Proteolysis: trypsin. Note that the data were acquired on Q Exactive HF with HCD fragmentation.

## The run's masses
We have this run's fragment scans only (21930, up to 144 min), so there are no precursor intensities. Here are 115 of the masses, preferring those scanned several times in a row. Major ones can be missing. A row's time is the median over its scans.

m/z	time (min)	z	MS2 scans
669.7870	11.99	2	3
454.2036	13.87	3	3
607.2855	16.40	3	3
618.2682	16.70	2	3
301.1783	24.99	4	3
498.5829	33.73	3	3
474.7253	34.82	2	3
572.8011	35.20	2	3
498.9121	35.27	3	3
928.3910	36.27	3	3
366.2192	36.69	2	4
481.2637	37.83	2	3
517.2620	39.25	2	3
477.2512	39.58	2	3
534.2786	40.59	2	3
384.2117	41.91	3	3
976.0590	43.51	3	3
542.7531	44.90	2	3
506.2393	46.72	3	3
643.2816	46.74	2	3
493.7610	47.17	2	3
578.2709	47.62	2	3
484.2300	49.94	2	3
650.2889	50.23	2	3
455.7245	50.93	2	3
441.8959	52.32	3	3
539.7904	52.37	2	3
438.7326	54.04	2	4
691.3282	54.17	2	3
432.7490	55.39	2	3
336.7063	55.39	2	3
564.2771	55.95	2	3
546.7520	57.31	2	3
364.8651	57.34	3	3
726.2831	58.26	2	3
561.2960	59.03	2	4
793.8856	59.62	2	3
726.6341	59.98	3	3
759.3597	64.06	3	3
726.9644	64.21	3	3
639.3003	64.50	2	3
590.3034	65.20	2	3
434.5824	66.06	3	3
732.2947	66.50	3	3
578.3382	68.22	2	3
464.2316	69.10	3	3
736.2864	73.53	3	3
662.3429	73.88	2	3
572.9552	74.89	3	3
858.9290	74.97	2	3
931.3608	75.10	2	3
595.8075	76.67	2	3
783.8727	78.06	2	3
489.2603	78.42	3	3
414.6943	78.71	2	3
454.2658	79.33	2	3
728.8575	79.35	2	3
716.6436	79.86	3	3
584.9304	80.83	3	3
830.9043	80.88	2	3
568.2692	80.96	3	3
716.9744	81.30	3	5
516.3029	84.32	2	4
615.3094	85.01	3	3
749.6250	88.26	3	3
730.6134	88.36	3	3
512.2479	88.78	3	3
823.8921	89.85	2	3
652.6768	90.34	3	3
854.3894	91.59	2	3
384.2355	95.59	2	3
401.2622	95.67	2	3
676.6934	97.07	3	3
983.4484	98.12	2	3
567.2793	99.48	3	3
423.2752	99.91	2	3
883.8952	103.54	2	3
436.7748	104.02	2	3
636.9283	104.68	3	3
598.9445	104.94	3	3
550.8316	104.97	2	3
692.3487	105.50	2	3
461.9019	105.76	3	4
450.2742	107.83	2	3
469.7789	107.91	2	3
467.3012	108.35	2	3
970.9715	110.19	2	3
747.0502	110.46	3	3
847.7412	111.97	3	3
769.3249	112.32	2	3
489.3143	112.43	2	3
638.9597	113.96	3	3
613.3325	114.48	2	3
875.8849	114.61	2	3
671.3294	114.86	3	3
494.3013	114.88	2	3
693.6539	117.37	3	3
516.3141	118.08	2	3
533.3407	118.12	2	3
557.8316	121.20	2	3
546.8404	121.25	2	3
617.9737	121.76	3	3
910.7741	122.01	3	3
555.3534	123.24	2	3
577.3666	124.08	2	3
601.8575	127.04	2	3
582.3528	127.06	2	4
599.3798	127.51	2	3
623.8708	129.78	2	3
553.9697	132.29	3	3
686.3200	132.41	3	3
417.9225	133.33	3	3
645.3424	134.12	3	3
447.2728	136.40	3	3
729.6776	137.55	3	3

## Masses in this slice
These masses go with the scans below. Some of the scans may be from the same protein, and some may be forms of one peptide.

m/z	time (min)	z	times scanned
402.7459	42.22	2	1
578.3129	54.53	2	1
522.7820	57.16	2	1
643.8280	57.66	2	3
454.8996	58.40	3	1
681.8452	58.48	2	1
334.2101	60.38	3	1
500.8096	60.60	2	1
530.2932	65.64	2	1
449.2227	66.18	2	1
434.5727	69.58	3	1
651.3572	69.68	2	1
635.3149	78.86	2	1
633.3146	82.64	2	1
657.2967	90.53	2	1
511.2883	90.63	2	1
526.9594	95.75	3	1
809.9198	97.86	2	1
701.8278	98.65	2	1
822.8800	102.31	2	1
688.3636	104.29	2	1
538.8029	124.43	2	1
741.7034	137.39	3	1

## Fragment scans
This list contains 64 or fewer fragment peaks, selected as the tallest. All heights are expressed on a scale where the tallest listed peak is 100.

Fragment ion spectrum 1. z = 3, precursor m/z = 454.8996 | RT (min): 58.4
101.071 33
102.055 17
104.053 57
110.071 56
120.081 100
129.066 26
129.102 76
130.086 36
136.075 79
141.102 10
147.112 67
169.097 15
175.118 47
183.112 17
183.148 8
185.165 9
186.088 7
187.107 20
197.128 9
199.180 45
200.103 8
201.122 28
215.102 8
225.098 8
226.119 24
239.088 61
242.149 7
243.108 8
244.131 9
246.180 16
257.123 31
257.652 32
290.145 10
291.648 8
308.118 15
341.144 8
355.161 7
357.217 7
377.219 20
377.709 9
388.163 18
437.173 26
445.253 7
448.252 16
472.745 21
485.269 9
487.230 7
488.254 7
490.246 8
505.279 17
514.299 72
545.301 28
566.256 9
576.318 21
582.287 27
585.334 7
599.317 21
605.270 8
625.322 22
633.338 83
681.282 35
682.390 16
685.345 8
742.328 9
Candidate peptides:
  DKLQNMGAQMVK (0.99)
Ions assigned:
101.071 → imm(Q)
104.053 → imm(M)
129.102 → y1-H2O
130.086 → y1-NH3
147.112 → y1
226.119 → b2-H2O
244.131 → b2
246.180 → y2
257.123 → GAQ internal
291.648 → b5-NH3 2+
357.217 → b3
377.219 → y3
388.163 → MGAQ internal
485.269 → b4
487.230 → LQNM internal
488.254 → y4-NH3
505.279 → y4
576.318 → y5
582.287 → b5-NH3
599.317 → b5
633.338 → y6

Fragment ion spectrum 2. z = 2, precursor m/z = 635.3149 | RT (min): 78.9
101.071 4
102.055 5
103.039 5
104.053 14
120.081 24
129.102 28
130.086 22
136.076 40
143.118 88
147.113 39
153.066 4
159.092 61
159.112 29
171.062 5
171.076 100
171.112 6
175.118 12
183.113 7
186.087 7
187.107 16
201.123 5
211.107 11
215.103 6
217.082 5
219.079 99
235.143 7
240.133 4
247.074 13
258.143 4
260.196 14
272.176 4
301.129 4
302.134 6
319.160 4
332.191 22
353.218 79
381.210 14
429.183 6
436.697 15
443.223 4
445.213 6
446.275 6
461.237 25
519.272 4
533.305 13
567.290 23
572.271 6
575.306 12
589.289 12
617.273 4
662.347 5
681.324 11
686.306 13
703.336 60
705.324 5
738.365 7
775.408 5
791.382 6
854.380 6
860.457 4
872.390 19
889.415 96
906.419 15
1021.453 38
Candidate peptides:
  [Gln->pyro-Glu]-QVGIWNQEGQK (0.99)
Ions assigned:
101.071 → imm(Q)
102.055 → imm(E)
129.102 → y1-H2O
130.086 → y1-NH3
147.113 → y1
159.092 → imm(W)
183.113 → a2
211.107 → b2
240.133 → a3
258.143 → y2-NH3
332.191 → y3
353.218 → a4
381.210 → b4
436.697 → y7-NH3 2+
443.223 → y4-H2O
445.213 → y7 2+
461.237 → y4
567.290 → b5
572.271 → y5-NH3
589.289 → y5
681.324 → b6
686.306 → y6-NH3
703.336 → y6
791.382 → b7-H2O
872.390 → y7-NH3
889.415 → y7

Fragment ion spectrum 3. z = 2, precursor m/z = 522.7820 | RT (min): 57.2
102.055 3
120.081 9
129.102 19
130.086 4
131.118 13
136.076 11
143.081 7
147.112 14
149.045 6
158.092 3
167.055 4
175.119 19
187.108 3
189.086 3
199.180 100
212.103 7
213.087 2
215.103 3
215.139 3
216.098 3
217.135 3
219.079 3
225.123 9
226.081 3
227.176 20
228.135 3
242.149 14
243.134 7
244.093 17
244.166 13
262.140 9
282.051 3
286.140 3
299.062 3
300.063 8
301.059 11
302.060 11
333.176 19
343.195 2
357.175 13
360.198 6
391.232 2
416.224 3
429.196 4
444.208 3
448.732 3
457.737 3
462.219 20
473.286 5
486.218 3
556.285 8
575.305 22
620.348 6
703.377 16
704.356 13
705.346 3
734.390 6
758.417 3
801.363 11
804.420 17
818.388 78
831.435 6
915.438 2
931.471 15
Candidate peptides:
  LLNEIEADK (0.99)
Ions assigned:
102.055 → imm(E)
129.102 → y1-H2O
130.086 → y1-NH3
147.112 → y1
199.180 → a2
215.139 → EI-CO internal
216.098 → NE-CO internal
225.123 → EI-H2O internal
226.081 → NE-H2O internal
227.176 → b2
228.135 → LN internal
243.134 → EI internal
244.093 → NE internal
262.140 → y2
333.176 → y3
357.175 → LNE internal
429.196 → IEAD internal
444.208 → y4-H2O
462.219 → y4
486.218 → NEIE internal
575.305 → y5
801.363 → y7-NH3
818.388 → y7
931.471 → y8

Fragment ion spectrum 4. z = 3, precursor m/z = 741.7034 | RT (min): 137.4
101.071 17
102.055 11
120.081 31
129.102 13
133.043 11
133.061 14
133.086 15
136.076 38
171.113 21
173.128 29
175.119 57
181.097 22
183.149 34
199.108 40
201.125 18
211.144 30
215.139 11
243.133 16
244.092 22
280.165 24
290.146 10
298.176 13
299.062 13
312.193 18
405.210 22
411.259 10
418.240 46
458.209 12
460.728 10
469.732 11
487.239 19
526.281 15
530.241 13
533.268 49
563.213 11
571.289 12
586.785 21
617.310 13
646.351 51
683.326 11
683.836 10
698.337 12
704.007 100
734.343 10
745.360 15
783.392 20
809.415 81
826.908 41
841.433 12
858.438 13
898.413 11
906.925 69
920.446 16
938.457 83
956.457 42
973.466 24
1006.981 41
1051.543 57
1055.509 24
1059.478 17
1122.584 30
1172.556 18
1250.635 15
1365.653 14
Candidate peptides:
  IPTVC[Carbamidomethyl]SSLDQALEYLDKDR (0.99)
Ions assigned:
101.071 → imm(Q)
102.055 → imm(E)
133.043 → imm(C(cam))
136.076 → imm(Y)
171.113 → PT-CO internal
173.128 → TV-CO internal
175.119 → y1
181.097 → PT-H2O internal
183.149 → a2
199.108 → PT internal
201.125 → TV internal
211.144 → b2
215.139 → LE-CO internal
243.133 → LE internal
244.092 → DQ internal
280.165 → PTV-H2O internal
290.146 → y2
298.176 → PTV internal
312.193 → b3
405.210 → y6 2+
411.259 → b4
418.240 → y3
458.209 → PTVC[Carbamidomethyl] internal
460.728 → y7-H2O 2+
469.732 → y7 2+
533.268 → y4
571.289 → b5
617.310 → y10-NH3 2+
646.351 → y5
704.007 → y18 3+
745.360 → b7
783.392 → y13 2+
809.415 → y6
826.908 → y14 2+
858.438 → b8
898.413 → y15-NH3 2+
906.925 → y15 2+
920.446 → y7-H2O
938.457 → y7
956.457 → y16 2+
973.466 → b9
1006.981 → y17 2+
1051.543 → y8
1055.509 → y18 2+
1122.584 → y9
1172.556 → b11
1250.635 → y10
1365.653 → y11

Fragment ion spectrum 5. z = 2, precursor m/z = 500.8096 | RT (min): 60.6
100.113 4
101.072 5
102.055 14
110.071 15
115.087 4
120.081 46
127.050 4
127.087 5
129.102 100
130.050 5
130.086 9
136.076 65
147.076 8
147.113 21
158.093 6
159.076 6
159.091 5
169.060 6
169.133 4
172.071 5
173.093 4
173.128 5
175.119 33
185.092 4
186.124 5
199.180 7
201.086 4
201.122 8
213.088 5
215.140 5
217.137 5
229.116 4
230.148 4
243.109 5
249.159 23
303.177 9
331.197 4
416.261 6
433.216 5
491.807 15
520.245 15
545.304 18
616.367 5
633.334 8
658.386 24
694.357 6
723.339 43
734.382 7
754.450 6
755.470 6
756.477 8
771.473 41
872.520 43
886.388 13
Candidate peptides:
  KTILELQR (0.99)
Ions assigned:
101.072 → imm(Q)
102.055 → imm(E)
158.093 → y1-NH3
175.119 → y1
230.148 → b2
303.177 → y2
416.261 → y3
491.807 → prec-H2O 2+
545.304 → y4
658.386 → y5
754.450 → y6-NH3
771.473 → y6
872.520 → y7

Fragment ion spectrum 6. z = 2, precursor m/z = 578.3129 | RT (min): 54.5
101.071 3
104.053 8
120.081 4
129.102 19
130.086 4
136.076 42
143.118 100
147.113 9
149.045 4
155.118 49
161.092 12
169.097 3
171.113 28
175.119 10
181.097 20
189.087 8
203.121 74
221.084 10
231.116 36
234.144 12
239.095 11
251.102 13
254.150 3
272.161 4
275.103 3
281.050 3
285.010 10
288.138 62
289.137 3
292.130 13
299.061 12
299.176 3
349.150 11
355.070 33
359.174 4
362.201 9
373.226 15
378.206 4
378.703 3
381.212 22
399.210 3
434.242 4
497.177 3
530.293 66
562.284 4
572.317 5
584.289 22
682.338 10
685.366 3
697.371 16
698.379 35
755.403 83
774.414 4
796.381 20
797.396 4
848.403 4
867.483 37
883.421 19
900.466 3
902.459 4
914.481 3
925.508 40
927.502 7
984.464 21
Candidate peptides:
  VMGIGPAPASQK (0.99)
Ions assigned:
101.071 → imm(Q)
104.053 → imm(M)
129.102 → y1-H2O
130.086 → y1-NH3
147.113 → y1
203.121 → a2
231.116 → b2
288.138 → b3
359.174 → MGIG internal
362.201 → y3
378.206 → y8 2+
530.293 → y5
698.379 → y7
755.403 → y8
925.508 → y10

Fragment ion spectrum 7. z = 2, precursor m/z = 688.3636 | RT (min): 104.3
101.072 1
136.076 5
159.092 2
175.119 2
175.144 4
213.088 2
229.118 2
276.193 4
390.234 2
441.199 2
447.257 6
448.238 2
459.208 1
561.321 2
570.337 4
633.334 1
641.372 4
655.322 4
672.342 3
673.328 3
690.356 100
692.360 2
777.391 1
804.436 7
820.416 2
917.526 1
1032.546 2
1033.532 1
Candidate peptides:
  ETLDIYAPLANR (0.99)
Ions assigned:
136.076 → imm(Y)
175.119 → y1
213.088 → b2-H2O
441.199 → b4-H2O
459.208 → b4
570.337 → y5
641.372 → y6
804.436 → y7
917.526 → y8
1032.546 → y9

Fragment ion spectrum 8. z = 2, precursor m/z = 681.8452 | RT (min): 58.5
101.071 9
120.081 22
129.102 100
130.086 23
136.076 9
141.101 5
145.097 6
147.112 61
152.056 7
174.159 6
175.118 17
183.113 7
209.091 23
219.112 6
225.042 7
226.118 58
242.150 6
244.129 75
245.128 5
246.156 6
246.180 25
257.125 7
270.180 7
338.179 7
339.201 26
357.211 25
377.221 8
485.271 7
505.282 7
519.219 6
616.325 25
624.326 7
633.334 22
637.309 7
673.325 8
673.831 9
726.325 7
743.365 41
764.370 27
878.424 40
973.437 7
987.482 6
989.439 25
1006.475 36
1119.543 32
The same neutral mass as scan 1, in a different charge state and at about the same time. Shared peaks include that scan's b2, b3, b4, y1, y2, y3, y4 and y6.
Candidate peptides:
  DKLQNMGAQMVK (0.99)
Ions assigned:
101.071 → imm(Q)
129.102 → y1-H2O
130.086 → y1-NH3
147.112 → y1
226.118 → b2-H2O
242.150 → LQ internal
244.129 → b2
246.180 → y2
257.125 → GAQ internal
339.201 → b3-H2O
357.211 → b3
377.221 → y3
485.271 → b4
505.282 → y4
624.326 → y11 2+
633.334 → y6
673.325 → prec-NH3 2+
673.831 → prec-NH3 2+ isotope
764.370 → y7
878.424 → y8
989.439 → y9-NH3
1006.475 → y9
1119.543 → y10

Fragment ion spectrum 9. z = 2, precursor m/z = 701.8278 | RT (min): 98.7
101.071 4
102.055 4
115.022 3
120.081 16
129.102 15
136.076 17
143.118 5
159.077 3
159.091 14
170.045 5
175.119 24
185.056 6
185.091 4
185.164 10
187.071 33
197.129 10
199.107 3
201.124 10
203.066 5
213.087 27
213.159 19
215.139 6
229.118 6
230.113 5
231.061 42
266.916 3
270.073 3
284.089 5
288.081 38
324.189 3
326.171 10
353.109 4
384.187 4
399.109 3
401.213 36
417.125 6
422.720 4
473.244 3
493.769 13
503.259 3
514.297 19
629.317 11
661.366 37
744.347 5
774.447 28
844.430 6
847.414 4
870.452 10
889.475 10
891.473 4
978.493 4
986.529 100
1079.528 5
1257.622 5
Candidate peptides:
  DDGEPDIFLPER (0.99)
Ions assigned:
102.055 → imm(E)
120.081 → imm(F)
159.077 → GE-CO internal
175.119 → y1
185.091 → PD-CO internal
187.071 → GE internal
201.124 → DI-CO internal
203.066 → a2
213.087 → PD internal
229.118 → DI internal
231.061 → b2
270.073 → b3-H2O
288.081 → b3
326.171 → PDI internal
384.187 → y3-NH3
401.213 → y3
417.125 → b4
493.769 → y8 2+
514.297 → y4
661.366 → y5
774.447 → y6
889.475 → y7
986.529 → y8

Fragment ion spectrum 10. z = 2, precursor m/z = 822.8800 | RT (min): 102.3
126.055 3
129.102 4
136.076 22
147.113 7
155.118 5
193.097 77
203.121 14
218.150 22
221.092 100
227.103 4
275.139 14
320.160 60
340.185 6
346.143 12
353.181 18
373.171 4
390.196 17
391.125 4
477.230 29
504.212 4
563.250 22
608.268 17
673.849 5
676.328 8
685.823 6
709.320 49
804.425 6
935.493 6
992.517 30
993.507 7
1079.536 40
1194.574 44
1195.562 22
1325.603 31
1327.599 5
Candidate peptides:
  GYVMDSGLITMSGDAK (0.99)
Ions assigned:
129.102 → y1-H2O
136.076 → imm(Y)
147.113 → y1
193.097 → a2
218.150 → y2
221.092 → b2
320.160 → b3
346.143 → VMD internal
373.171 → y4-NH3
390.196 → y4
477.230 → y5
608.268 → y6
709.320 → y7
935.493 → y9
992.517 → y10
1079.536 → y11
1194.574 → y12
1325.603 → y13

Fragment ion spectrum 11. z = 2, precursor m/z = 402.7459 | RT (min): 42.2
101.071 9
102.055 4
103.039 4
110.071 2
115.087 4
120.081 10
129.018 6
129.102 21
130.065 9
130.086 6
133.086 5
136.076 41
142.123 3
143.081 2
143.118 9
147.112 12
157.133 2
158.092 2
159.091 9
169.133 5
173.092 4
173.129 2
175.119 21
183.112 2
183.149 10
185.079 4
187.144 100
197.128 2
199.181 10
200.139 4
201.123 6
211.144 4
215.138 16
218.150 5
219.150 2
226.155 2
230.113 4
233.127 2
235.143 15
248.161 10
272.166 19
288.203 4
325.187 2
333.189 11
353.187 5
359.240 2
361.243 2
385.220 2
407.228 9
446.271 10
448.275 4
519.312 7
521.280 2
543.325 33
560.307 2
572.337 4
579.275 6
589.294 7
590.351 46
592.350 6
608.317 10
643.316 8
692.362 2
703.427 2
Candidate peptides:
  TLAASLTK (0.99)
Ions assigned:
129.102 → y1-H2O
130.086 → y1-NH3
147.112 → y1
187.144 → a2
197.128 → b2-H2O
215.138 → b2
230.113 → AAS internal
248.161 → y2
361.243 → y3
448.275 → y4
519.312 → y5
572.337 → y6-H2O
590.351 → y6
703.427 → y7

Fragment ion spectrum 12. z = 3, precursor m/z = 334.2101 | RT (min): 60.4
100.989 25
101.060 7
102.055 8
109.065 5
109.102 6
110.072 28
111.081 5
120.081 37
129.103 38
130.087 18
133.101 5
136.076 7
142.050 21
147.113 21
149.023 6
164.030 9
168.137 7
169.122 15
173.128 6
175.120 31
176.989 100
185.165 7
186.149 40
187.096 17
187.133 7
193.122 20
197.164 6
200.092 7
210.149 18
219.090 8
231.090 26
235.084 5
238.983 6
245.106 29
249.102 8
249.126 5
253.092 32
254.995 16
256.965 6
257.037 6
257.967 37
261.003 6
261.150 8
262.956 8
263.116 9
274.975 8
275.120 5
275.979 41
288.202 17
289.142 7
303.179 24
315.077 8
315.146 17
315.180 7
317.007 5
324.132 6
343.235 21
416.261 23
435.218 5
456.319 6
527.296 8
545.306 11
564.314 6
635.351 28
The same neutral mass as scan 5, in a different charge state and at about the same time. The peaks in common include that scan's y1, y2, y3 and y4.
Candidate peptides:
  KTILELQR (0.90)
Ions assigned:
102.055 → imm(E)
175.120 → y1
303.179 → y2
343.235 → b3
416.261 → y3
456.319 → b4
527.296 → y4-H2O
545.306 → y4

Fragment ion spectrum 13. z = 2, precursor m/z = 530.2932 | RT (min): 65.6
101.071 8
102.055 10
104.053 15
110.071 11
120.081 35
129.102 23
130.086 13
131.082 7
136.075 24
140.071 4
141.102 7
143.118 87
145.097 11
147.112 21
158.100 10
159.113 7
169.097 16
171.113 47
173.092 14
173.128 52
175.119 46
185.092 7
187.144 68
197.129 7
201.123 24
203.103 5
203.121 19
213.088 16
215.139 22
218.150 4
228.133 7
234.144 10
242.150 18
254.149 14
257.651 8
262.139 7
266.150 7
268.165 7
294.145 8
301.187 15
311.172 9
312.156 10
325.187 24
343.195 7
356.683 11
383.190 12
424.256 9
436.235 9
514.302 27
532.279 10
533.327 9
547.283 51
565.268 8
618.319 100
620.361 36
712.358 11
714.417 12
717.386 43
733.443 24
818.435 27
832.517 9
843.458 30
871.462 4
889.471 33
Candidate peptides:
  GLATVAGSLDR (0.99)
Ions assigned:
143.118 → a2
171.113 → b2
175.119 → y1
228.133 → VAG internal
242.150 → b3
325.187 → b4-H2O
343.195 → b4
424.256 → b5-H2O
436.235 → y9-H2O 2+
547.283 → y5
618.319 → y6
717.386 → y7
818.435 → y8
871.462 → y9-H2O
889.471 → y9

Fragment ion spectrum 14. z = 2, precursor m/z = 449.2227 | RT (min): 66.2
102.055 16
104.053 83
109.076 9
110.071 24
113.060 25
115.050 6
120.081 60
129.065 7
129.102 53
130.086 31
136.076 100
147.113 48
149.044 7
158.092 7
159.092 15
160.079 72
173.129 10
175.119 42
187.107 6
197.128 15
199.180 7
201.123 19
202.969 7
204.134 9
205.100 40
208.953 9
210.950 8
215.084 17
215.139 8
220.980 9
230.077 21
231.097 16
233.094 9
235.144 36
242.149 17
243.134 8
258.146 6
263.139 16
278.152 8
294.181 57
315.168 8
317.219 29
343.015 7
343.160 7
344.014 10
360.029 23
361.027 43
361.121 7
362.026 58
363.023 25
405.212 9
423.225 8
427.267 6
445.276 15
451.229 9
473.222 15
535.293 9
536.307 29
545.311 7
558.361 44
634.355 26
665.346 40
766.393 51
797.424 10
Candidate peptides:
  MTELEFK (0.99)
Ions assigned:
102.055 → imm(E)
104.053 → imm(M)
120.081 → imm(F)
129.102 → y1-H2O
130.086 → y1-NH3
147.113 → y1
205.100 → a2
215.084 → b2-H2O
233.094 → b2
294.181 → y2
405.212 → y3-H2O
423.225 → y3
473.222 → TELE internal
536.307 → y4
665.346 → y5
766.393 → y6

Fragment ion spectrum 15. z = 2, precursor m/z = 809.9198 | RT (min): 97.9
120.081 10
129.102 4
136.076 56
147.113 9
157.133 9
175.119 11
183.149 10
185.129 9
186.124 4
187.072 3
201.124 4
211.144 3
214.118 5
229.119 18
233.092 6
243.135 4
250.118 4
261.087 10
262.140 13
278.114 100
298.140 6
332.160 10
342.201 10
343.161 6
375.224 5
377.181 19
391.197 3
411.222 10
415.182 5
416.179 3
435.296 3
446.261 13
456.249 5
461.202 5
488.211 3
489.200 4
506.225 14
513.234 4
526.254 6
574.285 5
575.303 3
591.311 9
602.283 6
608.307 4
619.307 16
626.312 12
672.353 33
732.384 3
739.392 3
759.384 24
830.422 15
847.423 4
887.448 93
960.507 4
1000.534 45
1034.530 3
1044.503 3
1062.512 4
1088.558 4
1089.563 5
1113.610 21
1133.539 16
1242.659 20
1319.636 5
Candidate peptides:
  YNVELIGASPEAIDK (0.99)
Ions assigned:
129.102 → y1-H2O
136.076 → imm(Y)
147.113 → y1
157.133 → AI-CO internal
185.129 → AI internal
186.124 → NV-CO internal
201.124 → VE-CO internal
214.118 → NV internal
229.119 → VE internal
243.135 → EL internal
250.118 → a2
261.087 → b2-NH3
262.140 → y2
278.114 → b2
298.140 → PEA internal
342.201 → VEL internal
343.161 → NVE internal
375.224 → y3
377.181 → b3
411.222 → PEAI internal
446.261 → y4
488.211 → b4-H2O
489.200 → b4-NH3
506.225 → b4
526.254 → PEAID internal
575.303 → y5
591.311 → a5
602.283 → b5-NH3
619.307 → b5
672.353 → y6
732.384 → b6
759.384 → y7
830.422 → y8
887.448 → y9
1000.534 → y10
1113.610 → y11
1242.659 → y12

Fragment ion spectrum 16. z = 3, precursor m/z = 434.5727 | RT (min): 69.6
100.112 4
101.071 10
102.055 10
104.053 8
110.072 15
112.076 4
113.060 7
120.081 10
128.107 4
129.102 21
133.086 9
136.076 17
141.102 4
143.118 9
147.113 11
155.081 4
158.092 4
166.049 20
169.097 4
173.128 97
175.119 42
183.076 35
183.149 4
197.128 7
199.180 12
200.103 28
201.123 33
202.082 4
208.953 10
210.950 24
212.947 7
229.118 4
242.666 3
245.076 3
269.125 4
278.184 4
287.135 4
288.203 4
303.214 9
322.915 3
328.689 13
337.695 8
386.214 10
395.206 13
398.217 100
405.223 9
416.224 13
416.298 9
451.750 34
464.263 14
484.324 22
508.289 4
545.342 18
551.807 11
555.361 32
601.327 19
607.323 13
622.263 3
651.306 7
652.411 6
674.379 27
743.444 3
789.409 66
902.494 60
Candidate peptides:
  AQSIIDEELKR (0.99)
Ions assigned:
101.071 → imm(Q)
102.055 → imm(E)
158.092 → y1-NH3
175.119 → y1
183.076 → b2-NH3
200.103 → b2
269.125 → b3-H2O
287.135 → b3
303.214 → y2
328.689 → y5-H2O 2+
337.695 → y5 2+
395.206 → y6 2+
416.298 → y3
451.750 → y7 2+
508.289 → y8 2+
545.342 → y4
551.807 → y9 2+
607.323 → y10-NH3 2+
674.379 → y5
789.409 → y6
902.494 → y7

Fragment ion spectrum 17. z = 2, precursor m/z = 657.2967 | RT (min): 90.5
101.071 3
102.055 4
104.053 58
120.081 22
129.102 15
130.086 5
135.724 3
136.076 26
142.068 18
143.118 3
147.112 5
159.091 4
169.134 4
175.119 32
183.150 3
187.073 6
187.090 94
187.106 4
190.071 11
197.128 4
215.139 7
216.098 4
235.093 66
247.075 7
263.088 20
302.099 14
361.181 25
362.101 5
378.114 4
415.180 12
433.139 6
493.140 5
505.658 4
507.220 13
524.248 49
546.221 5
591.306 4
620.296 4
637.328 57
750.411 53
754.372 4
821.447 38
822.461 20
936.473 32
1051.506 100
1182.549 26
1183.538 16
Candidate peptides:
  MMDDALLYGER (0.99)
Ions assigned:
102.055 → imm(E)
104.053 → imm(M)
136.076 → imm(Y)
175.119 → y1
187.073 → DA internal
235.093 → a2
247.075 → MD internal
263.088 → b2
302.099 → DDA internal
361.181 → y3
362.101 → MDD internal
378.114 → b3
415.180 → DDAL internal
433.139 → MDDA internal
493.140 → b4
507.220 → y4-NH3
524.248 → y4
620.296 → y5-NH3
637.328 → y5
750.411 → y6
821.447 → y7
936.473 → y8
1051.506 → y9
1182.549 → y10

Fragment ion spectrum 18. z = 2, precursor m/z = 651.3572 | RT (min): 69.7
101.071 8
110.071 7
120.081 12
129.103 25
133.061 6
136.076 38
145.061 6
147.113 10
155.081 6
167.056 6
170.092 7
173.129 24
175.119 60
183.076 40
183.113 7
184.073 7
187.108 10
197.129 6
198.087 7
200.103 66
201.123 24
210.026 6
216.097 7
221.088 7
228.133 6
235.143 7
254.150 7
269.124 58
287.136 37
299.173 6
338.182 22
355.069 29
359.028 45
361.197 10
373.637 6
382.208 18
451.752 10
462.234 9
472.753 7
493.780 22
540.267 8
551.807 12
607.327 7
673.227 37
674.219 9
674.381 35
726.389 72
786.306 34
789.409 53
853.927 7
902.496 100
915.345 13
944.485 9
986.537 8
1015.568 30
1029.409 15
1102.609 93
The same neutral mass as scan 16, in a different charge state and at about the same time. The peaks in common include scan 16's b2, b3, y1, y5, y6, y7, y7 2+ and y9 2+.
Candidate peptides:
  AQSIIDEELKR (0.99)
Ions assigned:
101.071 → imm(Q)
173.129 → SI-CO internal
175.119 → y1
183.076 → b2-NH3
183.113 → SI-H2O internal
198.087 → QS-H2O internal
200.103 → b2
201.123 → SI internal
216.097 → QS internal
269.124 → b3-H2O
287.136 → b3
382.208 → b4-H2O
451.752 → y7 2+
551.807 → y9 2+
607.327 → y10-NH3 2+
674.381 → y5
789.409 → y6
902.496 → y7
1015.568 → y8
1102.609 → y9

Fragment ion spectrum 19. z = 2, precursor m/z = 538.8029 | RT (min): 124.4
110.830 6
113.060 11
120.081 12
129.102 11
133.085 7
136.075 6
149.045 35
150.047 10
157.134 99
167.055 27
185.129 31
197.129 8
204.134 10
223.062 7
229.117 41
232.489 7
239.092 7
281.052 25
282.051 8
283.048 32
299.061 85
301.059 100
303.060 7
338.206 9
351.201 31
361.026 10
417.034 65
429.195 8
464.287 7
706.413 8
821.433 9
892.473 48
Candidate peptides:
  ALADELLFGK (0.99)
Ions assigned:
120.081 → imm(F)
129.102 → y1-H2O
157.134 → a2
185.129 → b2
204.134 → y2
351.201 → y3
429.195 → LADE internal
464.287 → y4
706.413 → y6
821.433 → y7
892.473 → y8

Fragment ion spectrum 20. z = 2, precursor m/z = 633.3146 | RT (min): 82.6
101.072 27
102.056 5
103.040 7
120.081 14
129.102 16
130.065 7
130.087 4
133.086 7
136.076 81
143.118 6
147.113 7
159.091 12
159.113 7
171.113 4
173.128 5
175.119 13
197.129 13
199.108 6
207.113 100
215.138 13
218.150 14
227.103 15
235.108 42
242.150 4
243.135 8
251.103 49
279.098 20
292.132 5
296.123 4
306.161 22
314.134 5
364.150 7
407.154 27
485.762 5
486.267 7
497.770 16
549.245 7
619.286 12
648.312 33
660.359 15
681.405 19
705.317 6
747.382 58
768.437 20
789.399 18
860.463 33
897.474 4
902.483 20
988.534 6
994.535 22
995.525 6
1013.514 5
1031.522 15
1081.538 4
Candidate peptides:
  AYELEAELEAK (0.99)
Ions assigned:
102.056 → imm(E)
129.102 → y1-H2O
130.087 → y1-NH3
136.076 → imm(Y)
147.113 → y1
207.113 → a2
218.150 → y2
235.108 → b2
364.150 → b3
660.359 → y6
789.399 → y7
902.483 → y8
1013.514 → y9-H2O
1031.522 → y9

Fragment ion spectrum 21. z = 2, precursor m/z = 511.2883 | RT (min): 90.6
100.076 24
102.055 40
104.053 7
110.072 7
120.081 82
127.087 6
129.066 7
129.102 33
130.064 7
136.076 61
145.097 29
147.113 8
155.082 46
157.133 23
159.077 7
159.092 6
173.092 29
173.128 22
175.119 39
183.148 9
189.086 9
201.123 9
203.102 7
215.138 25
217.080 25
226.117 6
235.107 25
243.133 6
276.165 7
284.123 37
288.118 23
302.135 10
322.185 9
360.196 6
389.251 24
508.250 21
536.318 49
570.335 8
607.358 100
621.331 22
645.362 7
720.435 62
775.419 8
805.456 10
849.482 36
Candidate peptides:
  ATEIAFLTR (0.99)
Ions assigned:
102.055 → imm(E)
120.081 → imm(F)
145.097 → a2
155.082 → b2-H2O
173.092 → b2
175.119 → y1
215.138 → LT internal
243.133 → EI internal
276.165 → y2
284.123 → b3-H2O
302.135 → b3
389.251 → y3
536.318 → y4
607.358 → y5
720.435 → y6
849.482 → y7

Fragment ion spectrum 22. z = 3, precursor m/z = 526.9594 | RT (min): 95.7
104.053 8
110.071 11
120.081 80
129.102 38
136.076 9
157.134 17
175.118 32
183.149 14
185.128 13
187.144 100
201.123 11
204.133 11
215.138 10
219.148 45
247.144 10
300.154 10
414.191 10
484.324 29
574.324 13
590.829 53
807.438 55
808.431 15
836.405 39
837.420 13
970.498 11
Candidate peptides:
  LADVPIYHADPIVR (0.99)
Ions assigned:
110.071 → imm(H)
136.076 → imm(Y)
157.134 → a2
175.118 → y1
185.128 → b2
300.154 → b3
484.324 → y4
590.829 → y10 2+
807.438 → y7
970.498 → y8

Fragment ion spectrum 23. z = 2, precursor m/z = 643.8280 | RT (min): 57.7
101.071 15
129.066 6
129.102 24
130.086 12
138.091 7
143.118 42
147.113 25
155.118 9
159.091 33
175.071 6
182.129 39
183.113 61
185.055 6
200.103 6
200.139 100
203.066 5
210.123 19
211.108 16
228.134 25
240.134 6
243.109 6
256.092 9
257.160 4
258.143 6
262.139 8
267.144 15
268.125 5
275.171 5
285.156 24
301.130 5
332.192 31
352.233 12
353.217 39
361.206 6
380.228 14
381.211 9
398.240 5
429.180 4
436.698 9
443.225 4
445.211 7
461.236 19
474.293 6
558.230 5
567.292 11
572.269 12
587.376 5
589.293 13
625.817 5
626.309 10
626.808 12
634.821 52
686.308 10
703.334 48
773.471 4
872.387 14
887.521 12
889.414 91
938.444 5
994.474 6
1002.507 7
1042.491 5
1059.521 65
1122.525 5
Against scan 2, this peptide measures about 17.03 Da heavier. Recurring here: that scan's y1, y3, y4, y5, y6, y7 and y7 2+. Moved by the same mass: that scan's b2 to 228.134, b4 to 398.240.
Candidate peptides:
  QVGIWNQEGQK (0.99)
Ions assigned:
101.071 → a1
129.102 → y1-H2O
130.086 → y1-NH3
147.113 → y1
159.091 → imm(W)
200.139 → a2
210.123 → b2-H2O
211.108 → b2-NH3
228.134 → b2
243.109 → NQ internal
257.160 → a3
258.143 → y2-NH3
267.144 → b3-H2O
268.125 → b3-NH3
275.171 → y2
285.156 → b3
301.130 → WN internal
332.192 → y3
380.228 → b4-H2O
381.211 → b4-NH3
398.240 → b4
436.698 → y7-NH3 2+
443.225 → y4-H2O
445.211 → y7 2+
461.236 → y4
558.230 → WNQE internal
567.292 → b5-NH3
572.269 → y5-NH3
589.293 → y5
634.821 → prec-H2O 2+
686.308 → y6-NH3
703.334 → y6
872.387 → y7-NH3
889.414 → y7
938.444 → b8-NH3
994.474 → b9-H2O
1002.507 → y8
1042.491 → y9-NH3
1059.521 → y9
1122.525 → b10-H2O

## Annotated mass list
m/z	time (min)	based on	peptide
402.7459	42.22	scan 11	TLAASLTK
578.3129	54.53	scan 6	VMGIGPAPASQK
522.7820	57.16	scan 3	LLNEIEADK
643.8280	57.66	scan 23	QVGIWNQEGQK
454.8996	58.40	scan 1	DKLQNMGAQMVK
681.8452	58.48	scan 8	DKLQNMGAQMVK
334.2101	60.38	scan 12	KTILELQR
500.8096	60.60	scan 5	KTILELQR
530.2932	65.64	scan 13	GLATVAGSLDR
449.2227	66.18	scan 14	MTELEFK
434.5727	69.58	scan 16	AQSIIDEELKR
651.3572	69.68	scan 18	AQSIIDEELKR
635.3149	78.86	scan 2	[Gln->pyro-Glu]-QVGIWNQEGQK
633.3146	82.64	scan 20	AYELEAELEAK
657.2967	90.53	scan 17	MMDDALLYGER
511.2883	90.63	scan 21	ATEIAFLTR
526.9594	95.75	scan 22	LADVPIYHADPIVR
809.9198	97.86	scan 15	YNVELIGASPEAIDK
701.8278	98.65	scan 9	DDGEPDIFLPER
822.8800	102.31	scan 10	GYVMDSGLITMSGDAK
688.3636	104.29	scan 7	ETLDIYAPLANR
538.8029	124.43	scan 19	ALADELLFGK
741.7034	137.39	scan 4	IPTVC[Carbamidomethyl]SSLDQALEYLDKDR